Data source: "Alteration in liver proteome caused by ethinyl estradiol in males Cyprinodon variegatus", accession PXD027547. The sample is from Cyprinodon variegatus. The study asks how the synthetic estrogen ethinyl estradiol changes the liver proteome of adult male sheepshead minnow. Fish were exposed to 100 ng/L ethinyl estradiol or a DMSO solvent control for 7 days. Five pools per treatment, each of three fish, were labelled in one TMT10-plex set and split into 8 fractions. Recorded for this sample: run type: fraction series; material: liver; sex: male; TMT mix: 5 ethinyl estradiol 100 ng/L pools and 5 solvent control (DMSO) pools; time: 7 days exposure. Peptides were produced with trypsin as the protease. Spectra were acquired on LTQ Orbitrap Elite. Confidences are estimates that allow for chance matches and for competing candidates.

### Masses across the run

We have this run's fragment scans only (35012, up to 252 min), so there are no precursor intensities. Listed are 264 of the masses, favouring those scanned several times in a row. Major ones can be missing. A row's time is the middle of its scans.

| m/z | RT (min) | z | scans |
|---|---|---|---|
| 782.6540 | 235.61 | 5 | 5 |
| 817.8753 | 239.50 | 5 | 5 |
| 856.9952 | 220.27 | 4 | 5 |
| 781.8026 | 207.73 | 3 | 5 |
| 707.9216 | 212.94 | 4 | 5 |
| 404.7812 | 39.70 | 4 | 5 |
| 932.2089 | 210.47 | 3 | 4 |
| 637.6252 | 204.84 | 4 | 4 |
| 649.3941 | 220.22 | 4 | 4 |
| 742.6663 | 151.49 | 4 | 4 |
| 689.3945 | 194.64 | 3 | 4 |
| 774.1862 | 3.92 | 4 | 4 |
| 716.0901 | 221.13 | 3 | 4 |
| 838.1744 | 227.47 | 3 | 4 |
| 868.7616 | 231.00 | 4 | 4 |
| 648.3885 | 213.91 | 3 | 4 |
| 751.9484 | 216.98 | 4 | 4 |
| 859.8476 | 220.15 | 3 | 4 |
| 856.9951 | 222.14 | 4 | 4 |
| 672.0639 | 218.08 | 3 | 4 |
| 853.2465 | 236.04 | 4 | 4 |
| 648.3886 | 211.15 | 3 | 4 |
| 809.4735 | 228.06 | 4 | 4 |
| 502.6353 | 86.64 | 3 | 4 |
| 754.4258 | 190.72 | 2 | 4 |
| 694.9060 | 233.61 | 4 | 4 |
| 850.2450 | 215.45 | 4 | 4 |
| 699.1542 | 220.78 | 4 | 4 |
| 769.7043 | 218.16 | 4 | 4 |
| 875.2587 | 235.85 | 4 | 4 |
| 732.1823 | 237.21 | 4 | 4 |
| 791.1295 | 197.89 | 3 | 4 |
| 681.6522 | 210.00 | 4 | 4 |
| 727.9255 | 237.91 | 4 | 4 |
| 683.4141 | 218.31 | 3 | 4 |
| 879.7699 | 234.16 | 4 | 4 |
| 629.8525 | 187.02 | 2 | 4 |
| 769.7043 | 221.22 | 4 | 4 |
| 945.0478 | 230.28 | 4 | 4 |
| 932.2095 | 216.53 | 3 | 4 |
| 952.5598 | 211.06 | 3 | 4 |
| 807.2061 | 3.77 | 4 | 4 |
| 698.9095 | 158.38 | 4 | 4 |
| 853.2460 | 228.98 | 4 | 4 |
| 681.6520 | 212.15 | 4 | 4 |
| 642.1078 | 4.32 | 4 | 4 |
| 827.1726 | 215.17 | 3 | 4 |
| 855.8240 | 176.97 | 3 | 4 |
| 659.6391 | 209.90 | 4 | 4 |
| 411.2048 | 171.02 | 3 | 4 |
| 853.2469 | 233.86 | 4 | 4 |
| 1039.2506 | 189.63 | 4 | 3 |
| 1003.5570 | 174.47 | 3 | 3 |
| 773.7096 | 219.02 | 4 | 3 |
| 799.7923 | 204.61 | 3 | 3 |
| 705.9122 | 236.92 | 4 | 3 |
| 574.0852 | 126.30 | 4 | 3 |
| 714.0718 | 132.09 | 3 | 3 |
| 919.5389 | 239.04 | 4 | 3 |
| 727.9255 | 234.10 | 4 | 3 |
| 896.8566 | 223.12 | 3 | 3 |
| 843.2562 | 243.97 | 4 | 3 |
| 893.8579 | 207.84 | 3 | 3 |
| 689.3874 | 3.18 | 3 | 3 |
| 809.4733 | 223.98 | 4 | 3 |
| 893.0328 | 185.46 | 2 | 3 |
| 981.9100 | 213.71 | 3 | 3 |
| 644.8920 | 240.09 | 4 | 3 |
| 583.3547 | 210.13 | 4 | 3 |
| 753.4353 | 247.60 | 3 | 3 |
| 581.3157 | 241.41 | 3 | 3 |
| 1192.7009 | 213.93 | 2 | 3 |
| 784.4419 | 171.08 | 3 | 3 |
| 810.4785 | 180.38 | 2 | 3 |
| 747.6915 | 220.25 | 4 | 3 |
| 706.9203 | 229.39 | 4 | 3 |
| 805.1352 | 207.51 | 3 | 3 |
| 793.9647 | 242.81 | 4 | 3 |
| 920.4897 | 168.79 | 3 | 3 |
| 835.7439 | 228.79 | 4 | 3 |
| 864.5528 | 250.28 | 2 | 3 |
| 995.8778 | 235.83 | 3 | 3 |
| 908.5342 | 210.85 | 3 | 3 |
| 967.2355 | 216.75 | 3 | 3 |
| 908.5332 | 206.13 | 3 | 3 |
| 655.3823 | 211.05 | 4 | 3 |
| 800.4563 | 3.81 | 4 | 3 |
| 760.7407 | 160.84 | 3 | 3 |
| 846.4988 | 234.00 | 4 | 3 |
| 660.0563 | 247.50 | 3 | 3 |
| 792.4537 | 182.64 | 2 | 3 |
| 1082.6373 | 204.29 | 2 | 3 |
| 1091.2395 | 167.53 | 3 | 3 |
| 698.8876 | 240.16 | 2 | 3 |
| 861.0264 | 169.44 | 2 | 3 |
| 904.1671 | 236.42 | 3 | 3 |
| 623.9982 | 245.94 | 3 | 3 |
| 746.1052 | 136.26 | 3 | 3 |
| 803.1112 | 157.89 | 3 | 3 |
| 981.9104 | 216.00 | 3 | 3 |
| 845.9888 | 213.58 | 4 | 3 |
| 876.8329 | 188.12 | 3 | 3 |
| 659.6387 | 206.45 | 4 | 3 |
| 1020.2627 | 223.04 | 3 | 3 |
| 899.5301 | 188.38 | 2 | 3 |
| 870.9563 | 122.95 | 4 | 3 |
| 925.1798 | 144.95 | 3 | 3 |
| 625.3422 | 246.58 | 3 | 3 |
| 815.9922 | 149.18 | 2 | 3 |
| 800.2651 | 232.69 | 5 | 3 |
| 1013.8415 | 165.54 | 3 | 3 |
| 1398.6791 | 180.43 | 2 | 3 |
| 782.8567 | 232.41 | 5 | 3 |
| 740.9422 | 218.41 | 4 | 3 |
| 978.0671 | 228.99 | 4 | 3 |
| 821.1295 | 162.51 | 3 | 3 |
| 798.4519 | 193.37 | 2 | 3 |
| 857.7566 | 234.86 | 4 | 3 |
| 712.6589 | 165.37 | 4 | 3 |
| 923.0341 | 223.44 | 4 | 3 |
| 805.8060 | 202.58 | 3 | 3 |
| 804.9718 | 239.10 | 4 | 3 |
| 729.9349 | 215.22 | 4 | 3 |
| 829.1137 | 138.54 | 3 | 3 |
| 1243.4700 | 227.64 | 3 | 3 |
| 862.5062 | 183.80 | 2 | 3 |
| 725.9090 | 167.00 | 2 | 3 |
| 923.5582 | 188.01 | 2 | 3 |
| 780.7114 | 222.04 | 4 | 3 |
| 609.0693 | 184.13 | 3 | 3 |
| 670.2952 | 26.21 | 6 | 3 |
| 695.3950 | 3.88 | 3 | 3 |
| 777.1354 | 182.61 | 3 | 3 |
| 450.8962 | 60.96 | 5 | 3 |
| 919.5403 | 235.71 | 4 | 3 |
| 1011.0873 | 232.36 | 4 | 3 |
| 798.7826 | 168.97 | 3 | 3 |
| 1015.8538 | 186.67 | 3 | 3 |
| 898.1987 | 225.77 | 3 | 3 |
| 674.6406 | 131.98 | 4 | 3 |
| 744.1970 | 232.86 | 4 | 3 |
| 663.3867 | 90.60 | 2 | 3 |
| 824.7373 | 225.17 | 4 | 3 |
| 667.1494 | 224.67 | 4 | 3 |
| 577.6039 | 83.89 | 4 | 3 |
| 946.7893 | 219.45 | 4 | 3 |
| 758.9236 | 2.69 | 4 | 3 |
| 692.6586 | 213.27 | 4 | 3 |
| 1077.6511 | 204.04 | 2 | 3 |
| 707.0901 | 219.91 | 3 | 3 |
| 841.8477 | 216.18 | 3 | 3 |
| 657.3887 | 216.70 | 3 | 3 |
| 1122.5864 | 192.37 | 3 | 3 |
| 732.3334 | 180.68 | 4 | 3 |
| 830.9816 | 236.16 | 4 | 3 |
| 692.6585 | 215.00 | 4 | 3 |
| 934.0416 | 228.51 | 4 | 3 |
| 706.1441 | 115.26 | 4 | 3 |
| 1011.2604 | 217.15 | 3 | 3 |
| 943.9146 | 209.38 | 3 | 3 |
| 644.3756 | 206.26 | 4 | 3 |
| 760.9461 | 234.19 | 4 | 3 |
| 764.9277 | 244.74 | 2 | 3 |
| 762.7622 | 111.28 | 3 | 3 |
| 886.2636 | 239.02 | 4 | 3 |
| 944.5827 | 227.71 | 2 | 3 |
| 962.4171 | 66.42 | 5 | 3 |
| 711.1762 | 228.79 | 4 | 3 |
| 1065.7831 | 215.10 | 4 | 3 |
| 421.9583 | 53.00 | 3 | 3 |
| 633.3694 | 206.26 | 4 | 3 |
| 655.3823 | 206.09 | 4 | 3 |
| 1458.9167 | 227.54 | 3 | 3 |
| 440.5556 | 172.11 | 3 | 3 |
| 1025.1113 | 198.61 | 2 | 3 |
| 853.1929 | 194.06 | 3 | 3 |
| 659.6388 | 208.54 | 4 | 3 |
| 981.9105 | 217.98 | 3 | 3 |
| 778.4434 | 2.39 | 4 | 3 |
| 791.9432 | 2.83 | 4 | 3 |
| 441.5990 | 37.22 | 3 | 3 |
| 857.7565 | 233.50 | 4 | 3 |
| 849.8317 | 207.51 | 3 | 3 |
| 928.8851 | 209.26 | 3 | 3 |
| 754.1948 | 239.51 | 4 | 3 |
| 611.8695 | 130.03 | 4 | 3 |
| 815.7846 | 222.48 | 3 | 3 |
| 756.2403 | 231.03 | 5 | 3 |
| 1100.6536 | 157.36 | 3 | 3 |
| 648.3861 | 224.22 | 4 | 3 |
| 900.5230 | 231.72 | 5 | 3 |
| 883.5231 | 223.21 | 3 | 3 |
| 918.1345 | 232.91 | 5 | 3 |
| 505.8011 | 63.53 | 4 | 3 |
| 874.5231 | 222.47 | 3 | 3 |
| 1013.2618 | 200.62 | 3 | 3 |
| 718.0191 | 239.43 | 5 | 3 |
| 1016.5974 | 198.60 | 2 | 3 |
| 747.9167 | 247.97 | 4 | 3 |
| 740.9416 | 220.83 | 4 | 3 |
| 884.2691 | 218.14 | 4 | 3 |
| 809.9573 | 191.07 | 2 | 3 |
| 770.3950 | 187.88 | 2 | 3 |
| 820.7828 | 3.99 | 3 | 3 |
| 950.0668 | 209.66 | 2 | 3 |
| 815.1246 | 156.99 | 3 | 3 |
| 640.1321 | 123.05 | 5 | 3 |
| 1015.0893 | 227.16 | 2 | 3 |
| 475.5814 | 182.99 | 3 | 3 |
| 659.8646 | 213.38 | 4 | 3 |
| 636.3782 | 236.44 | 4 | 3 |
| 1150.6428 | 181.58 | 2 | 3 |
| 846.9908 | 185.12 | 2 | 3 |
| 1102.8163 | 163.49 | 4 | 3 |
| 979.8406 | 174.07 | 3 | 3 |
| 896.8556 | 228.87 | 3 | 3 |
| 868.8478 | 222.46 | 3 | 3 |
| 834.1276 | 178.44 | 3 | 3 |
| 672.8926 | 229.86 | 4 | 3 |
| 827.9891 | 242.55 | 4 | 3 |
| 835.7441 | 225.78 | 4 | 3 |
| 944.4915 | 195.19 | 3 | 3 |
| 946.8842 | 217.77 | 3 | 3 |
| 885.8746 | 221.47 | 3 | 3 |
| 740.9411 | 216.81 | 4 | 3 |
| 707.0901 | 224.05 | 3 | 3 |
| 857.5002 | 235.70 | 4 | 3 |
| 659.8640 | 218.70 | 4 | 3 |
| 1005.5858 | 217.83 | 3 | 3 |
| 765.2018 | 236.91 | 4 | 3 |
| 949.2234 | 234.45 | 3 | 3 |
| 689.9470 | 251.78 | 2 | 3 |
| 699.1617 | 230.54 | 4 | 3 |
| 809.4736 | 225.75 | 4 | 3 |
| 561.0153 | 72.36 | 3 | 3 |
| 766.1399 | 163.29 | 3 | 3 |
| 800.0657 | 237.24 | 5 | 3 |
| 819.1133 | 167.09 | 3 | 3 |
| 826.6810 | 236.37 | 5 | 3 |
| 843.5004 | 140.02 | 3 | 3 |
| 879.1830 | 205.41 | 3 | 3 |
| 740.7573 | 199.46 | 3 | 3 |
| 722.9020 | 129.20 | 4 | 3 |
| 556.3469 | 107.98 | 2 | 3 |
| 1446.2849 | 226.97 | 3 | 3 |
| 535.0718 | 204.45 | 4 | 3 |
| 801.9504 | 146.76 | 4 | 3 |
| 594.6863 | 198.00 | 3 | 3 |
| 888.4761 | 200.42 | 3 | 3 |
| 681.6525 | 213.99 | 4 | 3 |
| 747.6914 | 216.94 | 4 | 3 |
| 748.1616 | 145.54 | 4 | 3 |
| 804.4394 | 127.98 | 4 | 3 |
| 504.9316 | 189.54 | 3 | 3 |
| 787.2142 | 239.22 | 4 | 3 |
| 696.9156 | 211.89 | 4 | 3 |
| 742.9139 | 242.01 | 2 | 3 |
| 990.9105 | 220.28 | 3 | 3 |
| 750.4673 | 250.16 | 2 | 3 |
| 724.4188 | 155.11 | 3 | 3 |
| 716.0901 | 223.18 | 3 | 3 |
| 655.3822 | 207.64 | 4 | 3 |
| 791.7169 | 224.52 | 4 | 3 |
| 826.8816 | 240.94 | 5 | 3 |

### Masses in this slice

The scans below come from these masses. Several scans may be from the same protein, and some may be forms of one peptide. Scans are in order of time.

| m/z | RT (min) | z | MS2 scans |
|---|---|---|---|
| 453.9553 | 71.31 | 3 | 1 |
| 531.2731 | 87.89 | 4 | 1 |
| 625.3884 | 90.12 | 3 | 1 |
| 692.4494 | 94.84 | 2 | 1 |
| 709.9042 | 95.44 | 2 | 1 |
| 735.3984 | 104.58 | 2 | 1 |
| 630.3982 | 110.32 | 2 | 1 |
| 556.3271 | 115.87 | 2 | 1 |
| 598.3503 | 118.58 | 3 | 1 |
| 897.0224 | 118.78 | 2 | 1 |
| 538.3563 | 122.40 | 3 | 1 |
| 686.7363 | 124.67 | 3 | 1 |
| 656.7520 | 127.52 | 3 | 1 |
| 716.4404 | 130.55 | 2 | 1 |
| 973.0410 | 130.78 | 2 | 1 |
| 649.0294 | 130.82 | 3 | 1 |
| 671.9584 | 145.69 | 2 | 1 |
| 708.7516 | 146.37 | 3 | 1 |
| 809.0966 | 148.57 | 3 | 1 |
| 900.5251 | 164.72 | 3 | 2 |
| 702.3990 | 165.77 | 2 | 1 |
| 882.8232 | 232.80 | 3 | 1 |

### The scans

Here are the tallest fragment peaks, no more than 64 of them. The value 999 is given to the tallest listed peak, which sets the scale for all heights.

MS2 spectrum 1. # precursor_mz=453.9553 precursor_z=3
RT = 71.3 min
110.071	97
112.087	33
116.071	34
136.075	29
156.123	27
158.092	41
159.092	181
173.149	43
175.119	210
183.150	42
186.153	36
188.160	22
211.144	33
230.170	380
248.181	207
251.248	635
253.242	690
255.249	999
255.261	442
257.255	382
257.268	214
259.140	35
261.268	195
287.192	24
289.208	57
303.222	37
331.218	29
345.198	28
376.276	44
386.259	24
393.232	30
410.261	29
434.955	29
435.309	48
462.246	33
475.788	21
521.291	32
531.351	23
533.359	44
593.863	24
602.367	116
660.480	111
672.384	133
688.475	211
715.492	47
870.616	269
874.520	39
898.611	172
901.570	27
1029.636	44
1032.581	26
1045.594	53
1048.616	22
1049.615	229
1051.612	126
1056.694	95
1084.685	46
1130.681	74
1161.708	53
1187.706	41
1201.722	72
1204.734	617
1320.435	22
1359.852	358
Best match: (tmt)-TK(tmt)PLWTR (confidence 0.45); alternatively (tmt)-TK(tmt)PIWTR (confidence 0.45)
These differ only by I and L, which have the same mass.
Source protein: Heat shock protein 90, alpha (cytosolic), class B member 1 (A0A3Q2DPU2)
Identified fragments for the leading candidate:
| m/z | ion |
|---|---|
| 230.170 | cleaved tag |
| 1359.852 | prec |
| 870.616 | a4 |
| 688.475 | b2 |
| 175.119 | y1 |
| 159.092 | immonium W |
| 898.611 | b4 |
| 672.384 | y5 |
| 660.480 | a2 |
| 1056.694 | a5 |
| 1084.685 | b5 |
| 1029.636 | y6 |
| 158.092 | y1-NH3 |
| 303.222 | a1 |
| 259.140 | y2-NH3 |
| 462.246 | y3 |
| 112.087 | immonium R-NH3 |
| 331.218 | b1 |

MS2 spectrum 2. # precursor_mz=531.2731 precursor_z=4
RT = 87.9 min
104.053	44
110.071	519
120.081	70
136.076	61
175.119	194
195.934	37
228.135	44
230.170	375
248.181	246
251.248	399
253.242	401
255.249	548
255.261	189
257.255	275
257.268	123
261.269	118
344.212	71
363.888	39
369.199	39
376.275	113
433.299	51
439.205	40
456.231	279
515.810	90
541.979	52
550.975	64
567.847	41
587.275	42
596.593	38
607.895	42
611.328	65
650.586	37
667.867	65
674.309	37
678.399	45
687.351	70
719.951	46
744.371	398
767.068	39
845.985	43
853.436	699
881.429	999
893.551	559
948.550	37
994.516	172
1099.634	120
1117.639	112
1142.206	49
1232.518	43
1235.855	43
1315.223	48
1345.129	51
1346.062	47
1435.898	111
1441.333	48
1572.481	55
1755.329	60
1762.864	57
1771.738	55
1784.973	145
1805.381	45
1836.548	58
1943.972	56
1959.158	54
Best match: (tmt)-NIDDGHIININSMSGHR (confidence 0.99)
Source protein: Dehydrogenase/reductase SDR family member 11 (A0A3Q2EE03)
Identified fragments:
| m/z | ion |
|---|---|
| 881.429 | b6 |
| 853.436 | a6 |
| 110.071 | immonium H |
| 744.371 | b5 |
| 230.170 | cleaved tag |
| 456.231 | y4 |
| 175.119 | y1 |
| 994.516 | b7 |
| 344.212 | b1 |
| 687.351 | b4 |
| 611.328 | b9++ |
| 667.867 | b10++ |
| 104.053 | immonium M |
| 587.275 | y5 |
| 439.205 | y4-NH3 |
| 369.199 | y3 |
| 674.309 | y6 |

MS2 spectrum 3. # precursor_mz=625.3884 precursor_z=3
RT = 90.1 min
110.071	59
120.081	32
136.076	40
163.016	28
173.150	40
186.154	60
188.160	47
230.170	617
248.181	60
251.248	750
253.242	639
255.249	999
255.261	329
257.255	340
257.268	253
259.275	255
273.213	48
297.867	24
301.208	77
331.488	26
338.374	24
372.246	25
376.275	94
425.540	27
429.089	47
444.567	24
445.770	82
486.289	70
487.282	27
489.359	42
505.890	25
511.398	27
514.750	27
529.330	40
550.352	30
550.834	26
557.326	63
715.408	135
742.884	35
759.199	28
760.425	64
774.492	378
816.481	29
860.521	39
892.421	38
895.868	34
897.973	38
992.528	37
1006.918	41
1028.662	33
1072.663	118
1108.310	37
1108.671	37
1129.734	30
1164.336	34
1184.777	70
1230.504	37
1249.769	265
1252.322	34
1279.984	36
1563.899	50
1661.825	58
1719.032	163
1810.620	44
Best match: (tmt)-AANAWK(tmt)PSTLK(tmt) (confidence 0.90)
Source protein: Eukaryotic translation initiation factor 4 gamma, 1a (A0A3Q2GB81)
Identified fragments:
| m/z | ion |
|---|---|
| 230.170 | cleaved tag |
| 774.492 | y5 |
| 376.275 | y1 |
| 301.208 | b1 |
| 486.289 | b3 |
| 557.326 | b4 |
| 273.213 | a1 |
| 489.359 | y2 |
| 529.330 | a4 |
| 550.834 | b6++ |
| 372.246 | b2 |

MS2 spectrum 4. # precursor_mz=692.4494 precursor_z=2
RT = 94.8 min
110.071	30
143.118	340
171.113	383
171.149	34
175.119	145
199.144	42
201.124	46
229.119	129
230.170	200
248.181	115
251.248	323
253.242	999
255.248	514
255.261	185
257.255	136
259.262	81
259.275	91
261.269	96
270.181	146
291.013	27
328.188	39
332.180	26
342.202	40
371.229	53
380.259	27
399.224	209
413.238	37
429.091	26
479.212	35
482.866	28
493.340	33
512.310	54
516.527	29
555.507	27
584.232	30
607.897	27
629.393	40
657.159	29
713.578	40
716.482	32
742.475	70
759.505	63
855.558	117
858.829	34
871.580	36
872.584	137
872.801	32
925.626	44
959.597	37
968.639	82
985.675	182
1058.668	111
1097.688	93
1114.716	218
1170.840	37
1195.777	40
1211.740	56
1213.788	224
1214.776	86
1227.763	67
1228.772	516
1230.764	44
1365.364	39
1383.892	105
Best match: AVVEILLK(tmt)NR (confidence 0.99)
Source protein: 15-hydroxyprostaglandin dehydrogenase [NAD(+)] (A0A3Q2EKM4)
Identified fragments:
| m/z | ion |
|---|---|
| 171.113 | b2 |
| 143.118 | a2 |
| 1213.788 | y8 |
| 1114.716 | y7 |
| 399.224 | b4 |
| 230.170 | cleaved tag |
| 985.675 | y6 |
| 270.181 | b3 |
| 175.119 | y1 |
| 872.584 | y5 |
| 855.558 | y5-NH3 |
| 1383.892 | prec |
| 1097.688 | y7-NH3 |
| 968.639 | y6-NH3 |
| 742.475 | y4-NH3 |
| 759.505 | y4 |
| 512.310 | b5 |
| 371.229 | a4 |
| 342.202 | internal VEI |
| 1195.777 | y8-H2O |
| 629.393 | y3-NH3 |
| 328.188 | internal VVE |
| 493.340 | y6++ |

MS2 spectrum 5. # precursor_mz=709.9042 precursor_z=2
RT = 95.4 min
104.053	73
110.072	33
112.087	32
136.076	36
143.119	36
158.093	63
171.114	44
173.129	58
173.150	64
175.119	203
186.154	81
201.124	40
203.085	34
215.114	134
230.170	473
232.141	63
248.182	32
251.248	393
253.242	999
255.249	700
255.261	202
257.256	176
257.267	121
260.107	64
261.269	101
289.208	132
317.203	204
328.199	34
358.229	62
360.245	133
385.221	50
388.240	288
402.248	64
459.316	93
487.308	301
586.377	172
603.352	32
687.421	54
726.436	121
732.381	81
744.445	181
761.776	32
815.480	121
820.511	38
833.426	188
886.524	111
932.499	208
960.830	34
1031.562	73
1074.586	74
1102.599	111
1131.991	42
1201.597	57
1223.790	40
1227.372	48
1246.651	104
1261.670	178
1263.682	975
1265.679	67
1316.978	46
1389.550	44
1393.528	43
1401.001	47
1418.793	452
Best match: (tmt)-SAVVTGAAMGIGR (confidence 0.99)
Source protein: 15-hydroxyprostaglandin dehydrogenase [NAD(+)] (A0A3Q2EKM4)
Identified fragments:
| m/z | ion |
|---|---|
| 230.170 | cleaved tag |
| 1418.793 | prec |
| 487.308 | b3 |
| 388.240 | b2 |
| 932.499 | y10 |
| 317.203 | b1 |
| 175.119 | y1 |
| 833.426 | y9 |
| 744.445 | b6 |
| 586.377 | b4 |
| 215.114 | y2-NH3 |
| 360.245 | a2 |
| 289.208 | a1 |
| 726.436 | b6-H2O |
| 815.480 | b7 |
| 1102.599 | y12 |
| 886.524 | b8 |
| 459.316 | a3 |
| 732.381 | y8 |
| 1074.586 | b10 |
| 104.053 | immonium M |
| 1031.562 | y11 |
| 260.107 | internal AMG |
| 402.248 | y4 |
| 158.093 | y1-NH3 |
| 232.141 | y2 |
| 687.421 | b5 |
| 385.221 | y4-NH3 |
| 328.199 | y3-NH3 |
| 112.087 | immonium R-NH3 |

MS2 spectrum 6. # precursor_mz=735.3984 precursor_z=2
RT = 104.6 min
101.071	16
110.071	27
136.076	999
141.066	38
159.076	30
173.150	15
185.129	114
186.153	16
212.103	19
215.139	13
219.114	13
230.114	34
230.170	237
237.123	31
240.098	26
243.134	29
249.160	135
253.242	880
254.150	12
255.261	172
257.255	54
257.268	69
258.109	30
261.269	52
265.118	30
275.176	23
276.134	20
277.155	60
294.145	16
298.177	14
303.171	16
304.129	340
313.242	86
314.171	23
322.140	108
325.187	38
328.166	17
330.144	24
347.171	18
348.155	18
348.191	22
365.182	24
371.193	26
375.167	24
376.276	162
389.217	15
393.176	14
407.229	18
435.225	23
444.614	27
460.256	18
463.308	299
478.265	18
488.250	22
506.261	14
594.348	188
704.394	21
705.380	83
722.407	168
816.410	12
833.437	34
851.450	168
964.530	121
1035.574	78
Best match: GTYIALEQMSK(tmt) (confidence 0.99)
Source protein: 15-hydroxyprostaglandin dehydrogenase [NAD(+)] (A0A3Q2EKM4)
Identified fragments:
| m/z | ion |
|---|---|
| 136.076 | immonium Y |
| 304.129 | b3-H2O |
| 463.308 | y2 |
| 230.170 | cleaved tag |
| 594.348 | y3 |
| 851.450 | y5 |
| 722.407 | y4 |
| 376.276 | y1 |
| 249.160 | internal YI-CO |
| 964.530 | y6 |
| 185.129 | internal IA |
| 322.140 | b3 |
| 705.380 | y4-NH3 |
| 1035.574 | y7 |
| 277.155 | internal YI |
| 141.066 | b2-H2O |
| 833.437 | y5-H2O |
| 230.114 | internal EQ-CO |
| 237.123 | internal TY-CO |
| 258.109 | internal EQ |
| 265.118 | internal TY |
| 159.076 | b2 |
| 243.134 | internal LE |
| 240.098 | internal EQ-H2O |
| 371.193 | internal LEQ |
| 435.225 | b4 |
| 314.171 | internal ALE |
| 348.191 | internal YIA |
| 488.250 | b5-H2O |
| 704.394 | y4-H2O |
| 478.265 | a5 |
| 407.229 | a4 |
| 294.145 | a3 |
| 101.071 | immonium Q |
| 506.261 | b5 |
| 215.139 | internal LE-CO |

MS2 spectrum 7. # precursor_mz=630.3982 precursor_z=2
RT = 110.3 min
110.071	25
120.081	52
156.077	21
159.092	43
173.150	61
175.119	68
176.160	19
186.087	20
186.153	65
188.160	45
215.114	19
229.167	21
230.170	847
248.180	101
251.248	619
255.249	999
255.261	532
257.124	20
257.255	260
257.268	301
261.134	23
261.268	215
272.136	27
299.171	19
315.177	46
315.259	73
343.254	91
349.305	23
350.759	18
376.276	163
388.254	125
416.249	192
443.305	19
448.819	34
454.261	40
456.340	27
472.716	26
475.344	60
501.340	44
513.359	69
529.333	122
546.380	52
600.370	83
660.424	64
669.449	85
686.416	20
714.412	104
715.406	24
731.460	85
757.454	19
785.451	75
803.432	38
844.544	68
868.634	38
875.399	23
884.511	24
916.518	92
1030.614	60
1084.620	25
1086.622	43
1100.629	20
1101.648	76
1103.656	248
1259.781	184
Best match: (tmt)-WLANAVK(tmt) (confidence 0.99)
Source protein: Sulfurtransferase (A0A3Q2CC19)
Identified fragments:
| m/z | ion |
|---|---|
| 230.170 | cleaved tag |
| 416.249 | b1 |
| 1259.781 | prec |
| 376.276 | y1 |
| 388.254 | a1 |
| 529.333 | b2 |
| 714.412 | b4 |
| 731.460 | y5 |
| 600.370 | b3 |
| 785.451 | b5 |
| 844.544 | y6 |
| 660.424 | y4 |
| 475.344 | y2 |
| 546.380 | y3 |
| 501.340 | a2 |
| 159.092 | immonium W |
| 884.511 | b6 |
| 686.416 | a4 |
| 757.454 | a5 |

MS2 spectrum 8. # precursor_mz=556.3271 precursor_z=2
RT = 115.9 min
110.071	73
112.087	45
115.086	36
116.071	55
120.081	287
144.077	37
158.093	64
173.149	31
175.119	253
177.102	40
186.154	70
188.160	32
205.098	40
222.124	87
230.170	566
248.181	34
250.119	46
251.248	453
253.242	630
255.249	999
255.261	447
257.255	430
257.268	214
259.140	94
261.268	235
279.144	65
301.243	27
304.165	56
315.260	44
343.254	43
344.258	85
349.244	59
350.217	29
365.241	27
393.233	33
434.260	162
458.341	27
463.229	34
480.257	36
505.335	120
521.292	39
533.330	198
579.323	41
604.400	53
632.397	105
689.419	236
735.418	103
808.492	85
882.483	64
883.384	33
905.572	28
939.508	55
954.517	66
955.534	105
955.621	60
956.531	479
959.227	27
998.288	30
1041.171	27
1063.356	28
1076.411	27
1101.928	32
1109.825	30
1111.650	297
Best match: (tmt)-FGVVGFTR (confidence 0.99)
Source protein: 15-hydroxyprostaglandin dehydrogenase [NAD(+)] (A0A3Q2EKM4)
Identified fragments:
| m/z | ion |
|---|---|
| 230.170 | cleaved tag |
| 1111.650 | prec |
| 120.081 | immonium F |
| 175.119 | y1 |
| 689.419 | b5 |
| 533.330 | b3 |
| 434.260 | b2 |
| 505.335 | a3 |
| 632.397 | b4 |
| 735.418 | y7 |
| 259.140 | y2-NH3 |
| 158.093 | y1-NH3 |
| 349.244 | a1 |
| 304.165 | internal VGF |
| 604.400 | a4 |
| 112.087 | immonium R-NH3 |
| 579.323 | y5 |
| 480.257 | y4 |
| 463.229 | y4-NH3 |

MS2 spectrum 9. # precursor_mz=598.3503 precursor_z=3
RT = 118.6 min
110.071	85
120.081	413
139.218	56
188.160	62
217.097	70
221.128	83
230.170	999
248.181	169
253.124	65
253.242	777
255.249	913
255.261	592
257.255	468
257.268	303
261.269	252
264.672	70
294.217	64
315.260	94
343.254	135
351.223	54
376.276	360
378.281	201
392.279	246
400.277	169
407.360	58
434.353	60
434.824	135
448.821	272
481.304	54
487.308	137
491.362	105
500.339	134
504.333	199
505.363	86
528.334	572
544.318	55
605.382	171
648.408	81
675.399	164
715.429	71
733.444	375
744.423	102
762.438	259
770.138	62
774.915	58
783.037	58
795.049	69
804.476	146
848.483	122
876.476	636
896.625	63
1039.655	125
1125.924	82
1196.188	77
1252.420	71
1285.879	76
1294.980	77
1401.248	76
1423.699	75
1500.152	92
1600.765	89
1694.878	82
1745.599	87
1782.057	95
Best match: (tmt)-LGQFSNLAGATQK(tmt) (confidence 0.99)
Source protein: 15-hydroxyprostaglandin dehydrogenase [NAD(+)] (A0A3Q2EKM4)
Identified fragments:
| m/z | ion |
|---|---|
| 230.170 | cleaved tag |
| 876.476 | b6 |
| 528.334 | b3 |
| 120.081 | immonium F |
| 733.444 | y5 |
| 376.276 | y1 |
| 762.438 | b5 |
| 504.333 | y2 |
| 605.382 | y3 |
| 400.277 | b2 |
| 675.399 | b4 |
| 804.476 | y6 |
| 487.308 | y2-NH3 |
| 343.254 | b1 |
| 500.339 | a3 |
| 848.483 | a6 |
| 744.423 | b5-H2O |
| 315.260 | a1 |
| 715.429 | y5-H2O |

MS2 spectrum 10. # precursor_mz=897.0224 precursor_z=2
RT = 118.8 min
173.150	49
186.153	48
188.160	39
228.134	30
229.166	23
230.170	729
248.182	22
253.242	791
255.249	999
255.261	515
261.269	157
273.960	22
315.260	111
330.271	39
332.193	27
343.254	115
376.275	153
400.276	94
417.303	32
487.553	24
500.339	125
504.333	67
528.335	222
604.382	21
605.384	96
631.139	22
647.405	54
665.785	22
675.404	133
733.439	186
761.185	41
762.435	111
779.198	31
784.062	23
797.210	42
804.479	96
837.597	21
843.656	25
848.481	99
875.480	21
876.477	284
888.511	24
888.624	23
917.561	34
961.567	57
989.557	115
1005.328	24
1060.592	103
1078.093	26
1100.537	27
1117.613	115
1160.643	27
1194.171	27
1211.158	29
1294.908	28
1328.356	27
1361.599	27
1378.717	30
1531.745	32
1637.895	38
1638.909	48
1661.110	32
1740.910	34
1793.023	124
The same neutral mass as scan 9, at another charge and at about the same time. The peaks in common include scan 9's b4, b5, b6, y1, y2, y3, y5 and y6.
Best match: (tmt)-LGQFSNLAGATQK(tmt) (confidence 0.99)
Source protein: 15-hydroxyprostaglandin dehydrogenase [NAD(+)] (A0A3Q2EKM4)
Identified fragments:
| m/z | ion |
|---|---|
| 230.170 | cleaved tag |
| 876.477 | b6 |
| 528.335 | b3 |
| 733.439 | y5 |
| 376.275 | y1 |
| 675.404 | b4 |
| 500.339 | a3 |
| 1793.023 | prec |
| 989.557 | b7 |
| 343.254 | b1 |
| 1117.613 | b9 |
| 762.435 | b5 |
| 315.260 | a1 |
| 1060.592 | b8 |
| 848.481 | a6 |
| 605.384 | y3 |
| 804.479 | y6 |
| 400.276 | b2 |
| 504.333 | y2 |
| 961.567 | a7 |
| 647.405 | a4 |
| 917.561 | y7 |
| 888.511 | prec-NH3++ |

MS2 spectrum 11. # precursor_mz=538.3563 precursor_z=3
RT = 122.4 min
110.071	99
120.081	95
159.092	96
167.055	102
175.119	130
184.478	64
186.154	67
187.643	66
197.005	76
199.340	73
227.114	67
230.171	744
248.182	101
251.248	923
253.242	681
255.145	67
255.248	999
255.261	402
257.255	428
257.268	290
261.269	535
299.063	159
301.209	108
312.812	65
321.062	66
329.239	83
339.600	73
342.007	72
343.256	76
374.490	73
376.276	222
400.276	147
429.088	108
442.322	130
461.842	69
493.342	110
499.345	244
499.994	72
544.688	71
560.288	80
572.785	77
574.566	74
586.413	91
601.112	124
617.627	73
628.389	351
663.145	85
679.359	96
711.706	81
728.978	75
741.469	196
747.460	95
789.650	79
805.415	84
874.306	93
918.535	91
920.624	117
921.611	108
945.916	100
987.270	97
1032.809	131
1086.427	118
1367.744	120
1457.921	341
Relative to scan 4, the neutral mass is about 229.16 Da heavier. The peaks in common include scan 4's y1 and y6++. Shifted by that mass: scan 4's b2 to 400.276, b3 to 499.345, b4 to 628.389, b5 to 741.469.
Best match: (tmt)-AVVEILLK(tmt)NR (confidence 0.80)
Source protein: 15-hydroxyprostaglandin dehydrogenase [NAD(+)] (A0A3Q2EKM4), if the peptide is right
Identified fragments:
| m/z | ion |
|---|---|
| 230.171 | cleaved tag |
| 628.389 | b4 |
| 499.345 | b3 |
| 741.469 | b5 |
| 400.276 | b2 |
| 175.119 | y1 |
| 493.342 | y6++ |
| 301.209 | b1 |

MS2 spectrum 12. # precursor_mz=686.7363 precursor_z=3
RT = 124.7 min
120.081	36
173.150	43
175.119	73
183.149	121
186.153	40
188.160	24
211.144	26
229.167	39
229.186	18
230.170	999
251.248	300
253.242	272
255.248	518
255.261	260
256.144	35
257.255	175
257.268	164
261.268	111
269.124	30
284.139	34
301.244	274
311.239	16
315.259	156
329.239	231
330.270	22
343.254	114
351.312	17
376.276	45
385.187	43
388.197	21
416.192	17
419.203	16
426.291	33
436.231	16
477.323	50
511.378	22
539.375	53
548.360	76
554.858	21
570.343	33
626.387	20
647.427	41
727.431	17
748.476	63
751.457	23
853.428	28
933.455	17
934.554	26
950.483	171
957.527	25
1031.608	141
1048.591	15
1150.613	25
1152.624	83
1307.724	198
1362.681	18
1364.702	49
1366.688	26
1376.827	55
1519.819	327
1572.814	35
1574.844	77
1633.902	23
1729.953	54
Best match: (tmt)-VPIPDK(tmt)PGNFVNFR (confidence 0.99)
Source protein: Eukaryotic translation initiation factor 4 gamma, 1a (A0A3Q2GB81)
Identified fragments:
| m/z | ion |
|---|---|
| 230.170 | cleaved tag |
| 1519.819 | y11 |
| 301.244 | a1 |
| 329.239 | b1 |
| 950.483 | y8 |
| 175.119 | y1 |
| 1376.827 | b9 |
| 1729.953 | y13 |
| 539.375 | b3 |
| 120.081 | immonium F |
| 570.343 | internal PDK(tmt) |
| 426.291 | b2 |
| 269.124 | internal PGN |
| 853.428 | y7 |
| 751.457 | b5 |
| 511.378 | a3 |
| 554.858 | b6++ |
| 933.455 | y8-NH3 |
| 416.192 | internal PGNF |
| 419.203 | y3-NH3 |
| 436.231 | y3 |

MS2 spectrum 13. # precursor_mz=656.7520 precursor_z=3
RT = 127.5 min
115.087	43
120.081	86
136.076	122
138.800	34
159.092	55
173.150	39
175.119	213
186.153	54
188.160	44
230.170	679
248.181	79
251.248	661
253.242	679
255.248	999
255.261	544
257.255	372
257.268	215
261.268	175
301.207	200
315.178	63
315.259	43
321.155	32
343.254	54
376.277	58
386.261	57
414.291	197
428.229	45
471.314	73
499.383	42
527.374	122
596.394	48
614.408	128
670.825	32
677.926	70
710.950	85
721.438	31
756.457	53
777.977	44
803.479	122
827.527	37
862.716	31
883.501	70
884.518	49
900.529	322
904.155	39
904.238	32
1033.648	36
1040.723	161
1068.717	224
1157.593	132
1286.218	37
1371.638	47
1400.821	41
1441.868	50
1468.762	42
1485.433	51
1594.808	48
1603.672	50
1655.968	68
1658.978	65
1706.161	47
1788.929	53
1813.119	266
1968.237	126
Best match: (tmt)-AILSPK(tmt)PPGTFLLR (confidence 0.99)
Source protein: Signal transducer and activator of transcription (A0A3Q2DJW0)
Identified fragments:
| m/z | ion |
|---|---|
| 230.170 | cleaved tag |
| 900.529 | y8 |
| 1068.717 | b6 |
| 175.119 | y1 |
| 301.207 | b1 |
| 414.291 | b2 |
| 1040.723 | a6 |
| 614.408 | b4 |
| 1968.237 | prec |
| 803.479 | y7 |
| 527.374 | b3 |
| 120.081 | immonium F |
| 710.950 | b10++ |
| 883.501 | y8-NH3 |
| 677.926 | y10++ |
| 1441.868 | y11 |
| 596.394 | b4-H2O |
| 777.977 | y12++ |
| 499.383 | a3 |
| 721.438 | y11++ |

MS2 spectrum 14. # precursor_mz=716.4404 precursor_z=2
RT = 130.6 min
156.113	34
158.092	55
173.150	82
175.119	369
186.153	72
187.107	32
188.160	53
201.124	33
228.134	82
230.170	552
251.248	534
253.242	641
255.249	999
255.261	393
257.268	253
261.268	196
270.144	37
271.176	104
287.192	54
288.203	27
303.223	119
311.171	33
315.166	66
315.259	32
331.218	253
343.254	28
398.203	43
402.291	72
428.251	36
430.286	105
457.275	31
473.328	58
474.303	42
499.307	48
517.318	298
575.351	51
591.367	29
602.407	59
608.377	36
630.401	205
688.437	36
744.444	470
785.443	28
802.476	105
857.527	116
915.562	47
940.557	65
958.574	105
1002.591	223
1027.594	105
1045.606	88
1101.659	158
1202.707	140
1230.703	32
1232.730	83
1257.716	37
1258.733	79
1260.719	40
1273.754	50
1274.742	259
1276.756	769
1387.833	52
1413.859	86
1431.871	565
Best match: (tmt)-TVSINLTSVIR (confidence 0.99)
Source protein: 15-hydroxyprostaglandin dehydrogenase [NAD(+)] (A0A3Q2EKM4)
Identified fragments:
| m/z | ion |
|---|---|
| 1431.871 | prec |
| 230.170 | cleaved tag |
| 744.444 | b5 |
| 175.119 | y1 |
| 517.318 | b3 |
| 331.218 | b1 |
| 1002.591 | y9 |
| 630.401 | b4 |
| 1101.659 | y10 |
| 303.223 | a1 |
| 857.527 | b6 |
| 802.476 | y7 |
| 1027.594 | b8-H2O |
| 430.286 | b2 |
| 958.574 | b7 |
| 271.176 | y2-NH3 |
| 1045.606 | b8 |
| 402.291 | a2 |
| 315.166 | internal SIN |
| 940.557 | b7-H2O |
| 602.407 | a4 |
| 158.092 | y1-NH3 |
| 575.351 | y5 |
| 499.307 | b3-H2O |
| 915.562 | y8 |
| 474.303 | y4 |
| 688.437 | y6 |
| 428.251 | internal SINL |
| 457.275 | y4-NH3 |
| 785.443 | y7-NH3 |
| 288.203 | y2 |

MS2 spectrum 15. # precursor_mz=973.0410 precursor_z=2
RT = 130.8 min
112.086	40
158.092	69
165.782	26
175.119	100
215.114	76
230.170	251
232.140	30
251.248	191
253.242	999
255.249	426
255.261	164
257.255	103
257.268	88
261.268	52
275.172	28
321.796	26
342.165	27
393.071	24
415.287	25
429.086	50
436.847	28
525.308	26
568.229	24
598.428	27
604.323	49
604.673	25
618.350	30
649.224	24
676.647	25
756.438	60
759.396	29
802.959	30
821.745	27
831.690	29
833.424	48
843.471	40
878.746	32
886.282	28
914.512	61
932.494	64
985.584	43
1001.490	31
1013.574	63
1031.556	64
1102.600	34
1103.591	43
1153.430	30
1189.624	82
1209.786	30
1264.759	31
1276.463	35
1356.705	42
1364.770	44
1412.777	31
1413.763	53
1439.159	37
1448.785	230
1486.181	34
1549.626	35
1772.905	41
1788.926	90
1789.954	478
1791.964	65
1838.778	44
Relative to scan 5, the neutral mass is about 526.27 Da heavier. Shared peaks include that scan's y1, y2, y9, y10, y11 and y12. Shifted by that mass: that scan's b1 to 843.471 (b6 here), b2 to 914.512 (b7 here), b3 to 1013.574 (b8 here), b8 to 1412.777 (b13 here).
Best match: (ac)-ALDGK(tmt)SAVVTGAAMGIGR (confidence 0.99)
Source protein: 15-hydroxyprostaglandin dehydrogenase [NAD(+)] (A0A3Q2EKM4)
Identified fragments:
| m/z | ion |
|---|---|
| 230.170 | cleaved tag |
| 175.119 | y1 |
| 1189.624 | y13 |
| 215.114 | y2-NH3 |
| 158.092 | y1-NH3 |
| 932.494 | y10 |
| 1031.556 | y11 |
| 1013.574 | b8 |
| 914.512 | b7 |
| 756.438 | b5 |
| 604.323 | y6 |
| 833.424 | y9 |
| 985.584 | a8 |
| 843.471 | b6 |
| 112.086 | immonium R-NH3 |
| 1102.600 | y12 |
| 1412.777 | b13 |
| 232.140 | y2 |
| 342.165 | b3 |

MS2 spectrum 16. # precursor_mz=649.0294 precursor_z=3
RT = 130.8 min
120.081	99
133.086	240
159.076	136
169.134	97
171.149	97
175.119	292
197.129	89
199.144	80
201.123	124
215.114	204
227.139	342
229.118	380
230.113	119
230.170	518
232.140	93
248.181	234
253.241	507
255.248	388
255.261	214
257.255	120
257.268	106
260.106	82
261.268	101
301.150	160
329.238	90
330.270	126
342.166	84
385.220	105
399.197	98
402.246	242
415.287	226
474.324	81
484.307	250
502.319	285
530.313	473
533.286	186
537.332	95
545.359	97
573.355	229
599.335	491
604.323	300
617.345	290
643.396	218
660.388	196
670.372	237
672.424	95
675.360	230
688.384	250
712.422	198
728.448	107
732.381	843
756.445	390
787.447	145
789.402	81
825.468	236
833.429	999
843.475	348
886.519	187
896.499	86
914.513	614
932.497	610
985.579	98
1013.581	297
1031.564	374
Same neutral mass as scan 15, in a different charge state and at about the same time. Recurring here: scan 15's b7, b8, y1, y2, y6, y9, y10 and y11.
Best match: (ac)-ALDGK(tmt)SAVVTGAAMGIGR (confidence 0.99)
Source protein: 15-hydroxyprostaglandin dehydrogenase [NAD(+)] (A0A3Q2EKM4)
Identified fragments:
| m/z | ion |
|---|---|
| 833.429 | y9 |
| 732.381 | y8 |
| 914.513 | b7 |
| 932.497 | y10 |
| 230.170 | cleaved tag |
| 530.313 | internal DGK(tmt) |
| 756.445 | b5 |
| 229.118 | internal LD |
| 1031.564 | y11 |
| 843.475 | b6 |
| 227.139 | b2 |
| 604.323 | y6 |
| 1013.581 | b8 |
| 175.119 | y1 |
| 617.345 | internal DGK(tmt)S |
| 502.319 | internal GK(tmt)S |
| 484.307 | internal GK(tmt)S-H2O |
| 402.246 | y4 |
| 825.468 | b6-H2O |
| 675.360 | y7 |
| 573.355 | internal GK(tmt)SA |
| 415.287 | internal GK(tmt) |
| 643.396 | internal LDGK(tmt) |
| 215.114 | y2-NH3 |
| 886.519 | a7 |
| 533.286 | y5 |
| 301.150 | internal TGAA |
| 159.076 | internal SA |
| 201.123 | internal VT |
| 230.113 | internal TGA |
| 728.448 | a5 |
| 385.220 | y4-NH3 |
| 232.140 | y2 |
| 896.499 | b7-H2O |
| 342.166 | b3 |
| 260.106 | internal AMG |
| 199.144 | a2 |

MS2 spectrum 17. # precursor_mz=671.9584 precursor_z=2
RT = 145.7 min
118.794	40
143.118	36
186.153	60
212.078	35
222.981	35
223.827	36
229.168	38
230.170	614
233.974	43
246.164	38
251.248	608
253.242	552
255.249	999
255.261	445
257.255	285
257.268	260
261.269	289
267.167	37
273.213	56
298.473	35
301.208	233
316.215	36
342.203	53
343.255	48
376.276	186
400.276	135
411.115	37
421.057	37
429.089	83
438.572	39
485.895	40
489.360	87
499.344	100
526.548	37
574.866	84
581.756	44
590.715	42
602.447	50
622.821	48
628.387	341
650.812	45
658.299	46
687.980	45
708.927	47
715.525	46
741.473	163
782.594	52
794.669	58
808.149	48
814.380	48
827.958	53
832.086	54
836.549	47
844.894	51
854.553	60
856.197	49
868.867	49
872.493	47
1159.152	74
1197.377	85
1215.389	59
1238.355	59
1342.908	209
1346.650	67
Best match: (tmt)-AVVEILLK(tmt) (confidence 0.99)
Source protein: 15-hydroxyprostaglandin dehydrogenase [NAD(+)] (A0A3Q2EKM4)
Identified fragments:
| m/z | ion |
|---|---|
| 230.170 | cleaved tag |
| 628.387 | b4 |
| 301.208 | b1 |
| 1342.908 | prec |
| 376.276 | y1 |
| 741.473 | b5 |
| 400.276 | b2 |
| 499.344 | b3 |
| 489.360 | y2 |
| 854.553 | b6 |
| 273.213 | a1 |
| 602.447 | y3 |
| 836.549 | b6-H2O |
| 715.525 | y4 |

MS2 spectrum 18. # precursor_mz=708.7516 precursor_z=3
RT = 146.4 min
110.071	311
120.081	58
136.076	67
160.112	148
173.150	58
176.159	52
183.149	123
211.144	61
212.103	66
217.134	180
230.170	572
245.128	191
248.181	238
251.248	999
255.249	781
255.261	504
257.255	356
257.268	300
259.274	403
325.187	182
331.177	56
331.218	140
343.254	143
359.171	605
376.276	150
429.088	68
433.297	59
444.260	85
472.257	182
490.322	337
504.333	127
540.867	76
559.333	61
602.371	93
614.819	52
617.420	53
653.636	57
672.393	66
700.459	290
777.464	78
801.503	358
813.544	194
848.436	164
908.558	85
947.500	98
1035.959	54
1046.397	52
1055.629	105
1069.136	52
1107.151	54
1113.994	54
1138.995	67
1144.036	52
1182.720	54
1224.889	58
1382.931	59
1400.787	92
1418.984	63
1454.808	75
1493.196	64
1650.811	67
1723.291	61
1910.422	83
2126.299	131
Best match: (tmt)-LFPLIQNMHPSLAGK(tmt) (confidence 0.99)
Source protein: Polyadenylate-binding protein (A0A3Q2EHS8)
Identified fragments:
| m/z | ion |
|---|---|
| 230.170 | cleaved tag |
| 801.503 | y6 |
| 490.322 | b2 |
| 110.071 | immonium H |
| 700.459 | b4 |
| 813.544 | b5 |
| 376.276 | y1 |
| 343.254 | b1 |
| 504.333 | y3 |
| 433.297 | y2 |
| 120.081 | immonium F |
| 617.420 | y4 |

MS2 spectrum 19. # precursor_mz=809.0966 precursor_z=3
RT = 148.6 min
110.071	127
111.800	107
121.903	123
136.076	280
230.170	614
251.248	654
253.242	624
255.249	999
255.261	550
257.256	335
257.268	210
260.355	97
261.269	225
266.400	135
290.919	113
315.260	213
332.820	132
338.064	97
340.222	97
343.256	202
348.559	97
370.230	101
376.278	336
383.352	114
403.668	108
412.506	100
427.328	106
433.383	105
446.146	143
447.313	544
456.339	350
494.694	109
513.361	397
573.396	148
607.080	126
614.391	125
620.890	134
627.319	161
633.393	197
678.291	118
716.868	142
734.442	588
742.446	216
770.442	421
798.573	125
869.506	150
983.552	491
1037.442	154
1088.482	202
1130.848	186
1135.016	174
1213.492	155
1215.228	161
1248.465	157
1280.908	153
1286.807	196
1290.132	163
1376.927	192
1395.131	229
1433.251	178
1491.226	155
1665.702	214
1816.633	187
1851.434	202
Best match: (tmt)-LLGPC(cam)VNYSGC(cam)QITWAK(tmt) (confidence 0.99)
Source protein: Signal transducer and activator of transcription (A0A3Q2DJW0)
Identified fragments:
| m/z | ion |
|---|---|
| 230.170 | cleaved tag |
| 734.442 | y4 |
| 447.313 | y2 |
| 983.552 | b7 |
| 770.442 | b5 |
| 513.361 | b3 |
| 456.339 | b2 |
| 376.278 | y1 |
| 136.076 | immonium Y |
| 742.446 | a5 |
| 315.260 | a1 |
| 343.256 | b1 |
| 633.393 | y3 |
| 869.506 | b6 |

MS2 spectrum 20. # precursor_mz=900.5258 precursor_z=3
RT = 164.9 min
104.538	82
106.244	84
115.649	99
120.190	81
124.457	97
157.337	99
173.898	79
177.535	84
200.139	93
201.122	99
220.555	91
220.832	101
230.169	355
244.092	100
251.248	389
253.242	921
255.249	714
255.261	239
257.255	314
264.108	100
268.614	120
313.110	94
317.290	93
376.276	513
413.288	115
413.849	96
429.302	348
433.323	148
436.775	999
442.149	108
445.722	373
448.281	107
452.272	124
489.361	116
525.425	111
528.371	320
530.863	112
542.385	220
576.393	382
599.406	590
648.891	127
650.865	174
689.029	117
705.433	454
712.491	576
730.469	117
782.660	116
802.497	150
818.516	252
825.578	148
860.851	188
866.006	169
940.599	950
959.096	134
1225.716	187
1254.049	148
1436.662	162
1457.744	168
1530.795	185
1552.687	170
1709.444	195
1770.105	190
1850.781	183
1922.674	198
Best match: AK(tmt)VALLDINETAGENLLESLK(tmt) (confidence 0.99)
Source protein: 15-hydroxyprostaglandin dehydrogenase [NAD(+)] (A0A3Q2EKM4)
Identified fragments:
| m/z | ion |
|---|---|
| 940.599 | b7 |
| 599.406 | b4 |
| 712.491 | b5 |
| 376.276 | y1 |
| 705.433 | y4 |
| 576.393 | y3 |
| 230.169 | cleaved tag |
| 429.302 | b2 |
| 528.371 | b3 |
| 818.516 | y5 |
| 825.578 | b6 |
| 648.891 | b10++ |
| 489.361 | y2 |
| 413.288 | b6++ |

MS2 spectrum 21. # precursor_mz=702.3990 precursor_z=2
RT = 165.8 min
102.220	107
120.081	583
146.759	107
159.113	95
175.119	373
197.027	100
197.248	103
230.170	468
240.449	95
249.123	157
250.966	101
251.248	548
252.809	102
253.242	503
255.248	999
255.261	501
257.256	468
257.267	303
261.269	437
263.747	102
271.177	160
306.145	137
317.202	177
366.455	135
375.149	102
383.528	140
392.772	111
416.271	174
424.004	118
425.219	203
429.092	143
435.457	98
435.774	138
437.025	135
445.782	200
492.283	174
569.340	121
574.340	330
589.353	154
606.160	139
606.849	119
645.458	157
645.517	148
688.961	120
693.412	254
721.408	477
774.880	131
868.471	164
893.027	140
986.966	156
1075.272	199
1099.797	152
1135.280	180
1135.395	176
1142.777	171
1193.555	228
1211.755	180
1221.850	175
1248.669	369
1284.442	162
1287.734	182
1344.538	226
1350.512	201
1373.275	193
Best match: (tmt)-SVTGFFTFLR (confidence 0.85)
Source protein: Eukaryotic translation initiation factor 4 gamma, 1a (A0A3Q2GB81)
Identified fragments:
| m/z | ion |
|---|---|
| 120.081 | immonium F |
| 721.408 | b5 |
| 230.170 | cleaved tag |
| 175.119 | y1 |
| 574.340 | b4 |
| 693.412 | a5 |
| 317.202 | b1 |
| 416.271 | b2 |
| 868.471 | b6 |
| 271.177 | y2-NH3 |

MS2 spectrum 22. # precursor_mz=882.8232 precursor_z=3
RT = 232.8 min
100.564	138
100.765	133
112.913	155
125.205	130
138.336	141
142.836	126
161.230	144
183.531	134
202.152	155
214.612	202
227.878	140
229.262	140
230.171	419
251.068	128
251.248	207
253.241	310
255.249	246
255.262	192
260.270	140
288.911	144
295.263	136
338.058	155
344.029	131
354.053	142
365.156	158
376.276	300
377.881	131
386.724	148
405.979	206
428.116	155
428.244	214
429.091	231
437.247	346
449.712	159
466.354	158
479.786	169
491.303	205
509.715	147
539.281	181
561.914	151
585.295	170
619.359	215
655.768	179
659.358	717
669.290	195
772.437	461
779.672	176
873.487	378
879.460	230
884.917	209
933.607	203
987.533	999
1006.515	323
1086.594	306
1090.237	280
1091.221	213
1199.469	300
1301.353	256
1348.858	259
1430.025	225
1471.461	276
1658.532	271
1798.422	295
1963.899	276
Best match: (tmt)-SVQDLTNVVQTLLQQMQDK(tmt) (confidence 0.99)
Source protein: Heat shock factor-binding protein 1 (A0A3Q2FRB8)
Identified fragments:
| m/z | ion |
|---|---|
| 987.533 | b7 |
| 659.358 | b4 |
| 772.437 | b5 |
| 230.171 | cleaved tag |
| 873.487 | b6 |
| 1006.515 | y6 |
| 1086.594 | b8 |
| 376.276 | y1 |
| 619.359 | y3 |
| 491.303 | y2 |

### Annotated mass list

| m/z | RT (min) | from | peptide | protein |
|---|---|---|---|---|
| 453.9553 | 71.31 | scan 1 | (tmt)-TK(tmt)PLWTR (I or L uncertain) | Heat shock protein 90, alpha (cytosolic), class B member 1 (A0A3Q2DPU2) |
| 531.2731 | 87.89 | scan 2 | (tmt)-NIDDGHIININSMSGHR | Dehydrogenase/reductase SDR family member 11 (A0A3Q2EE03) |
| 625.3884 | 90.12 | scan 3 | (tmt)-AANAWK(tmt)PSTLK(tmt) | Eukaryotic translation initiation factor 4 gamma, 1a (A0A3Q2GB81) |
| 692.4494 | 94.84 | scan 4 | AVVEILLK(tmt)NR | 15-hydroxyprostaglandin dehydrogenase [NAD(+)] (A0A3Q2EKM4) |
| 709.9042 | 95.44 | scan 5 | (tmt)-SAVVTGAAMGIGR | 15-hydroxyprostaglandin dehydrogenase [NAD(+)] (A0A3Q2EKM4) |
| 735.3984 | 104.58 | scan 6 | GTYIALEQMSK(tmt) | 15-hydroxyprostaglandin dehydrogenase [NAD(+)] (A0A3Q2EKM4) |
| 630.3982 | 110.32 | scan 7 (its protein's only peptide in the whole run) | (tmt)-WLANAVK(tmt) | Sulfurtransferase (A0A3Q2CC19) (rests on one peptide) |
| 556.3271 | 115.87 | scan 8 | (tmt)-FGVVGFTR | 15-hydroxyprostaglandin dehydrogenase [NAD(+)] (A0A3Q2EKM4) |
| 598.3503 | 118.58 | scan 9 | (tmt)-LGQFSNLAGATQK(tmt) | 15-hydroxyprostaglandin dehydrogenase [NAD(+)] (A0A3Q2EKM4) |
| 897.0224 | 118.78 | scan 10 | (tmt)-LGQFSNLAGATQK(tmt) | 15-hydroxyprostaglandin dehydrogenase [NAD(+)] (A0A3Q2EKM4) |
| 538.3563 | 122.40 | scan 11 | (tmt)-AVVEILLK(tmt)NR (uncertain) | 15-hydroxyprostaglandin dehydrogenase [NAD(+)] (A0A3Q2EKM4), if the peptide is right |
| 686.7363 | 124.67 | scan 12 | (tmt)-VPIPDK(tmt)PGNFVNFR | Eukaryotic translation initiation factor 4 gamma, 1a (A0A3Q2GB81) |
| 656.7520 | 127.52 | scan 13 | (tmt)-AILSPK(tmt)PPGTFLLR | Signal transducer and activator of transcription (A0A3Q2DJW0) |
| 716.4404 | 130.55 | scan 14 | (tmt)-TVSINLTSVIR | 15-hydroxyprostaglandin dehydrogenase [NAD(+)] (A0A3Q2EKM4) |
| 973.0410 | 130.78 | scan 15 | (ac)-ALDGK(tmt)SAVVTGAAMGIGR | 15-hydroxyprostaglandin dehydrogenase [NAD(+)] (A0A3Q2EKM4) |
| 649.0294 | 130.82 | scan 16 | (ac)-ALDGK(tmt)SAVVTGAAMGIGR | 15-hydroxyprostaglandin dehydrogenase [NAD(+)] (A0A3Q2EKM4) |
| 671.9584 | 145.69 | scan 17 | (tmt)-AVVEILLK(tmt) | 15-hydroxyprostaglandin dehydrogenase [NAD(+)] (A0A3Q2EKM4) |
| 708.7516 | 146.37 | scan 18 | (tmt)-LFPLIQNMHPSLAGK(tmt) | Polyadenylate-binding protein (A0A3Q2EHS8) |
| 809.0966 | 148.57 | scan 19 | (tmt)-LLGPC(cam)VNYSGC(cam)QITWAK(tmt) | Signal transducer and activator of transcription (A0A3Q2DJW0) |
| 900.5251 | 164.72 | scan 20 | AK(tmt)VALLDINETAGENLLESLK(tmt) | 15-hydroxyprostaglandin dehydrogenase [NAD(+)] (A0A3Q2EKM4) |
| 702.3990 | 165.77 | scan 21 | (tmt)-SVTGFFTFLR | Eukaryotic translation initiation factor 4 gamma, 1a (A0A3Q2GB81) |
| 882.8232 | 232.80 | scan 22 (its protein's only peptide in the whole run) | (tmt)-SVQDLTNVVQTLLQQMQDK(tmt) | Heat shock factor-binding protein 1 (A0A3Q2FRB8) (rests on one peptide) |

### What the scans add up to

- Scans 3, 12 and 21: 3 peptides of Eukaryotic translation initiation factor 4 gamma, 1a (A0A3Q2GB81). These scans cover residues 762-772, 858-871 and 1676-1685 of its 1694 residues.
- Scans 4, 5, 6, 8, 9, 10, 14, 15, 16, 17 and 20: 9 peptides of 15-hydroxyprostaglandin dehydrogenase [NAD(+)] (A0A3Q2EKM4). These scans cover residues 2-50, 103-124, 156-163 and 198-210 of its 258 residues. Scan 11 may belong here too.
- Scans 13 and 19: 2 peptides of Signal transducer and activator of transcription (A0A3Q2DJW0). These scans cover residues 533-549 and 597-610 of its 800 residues.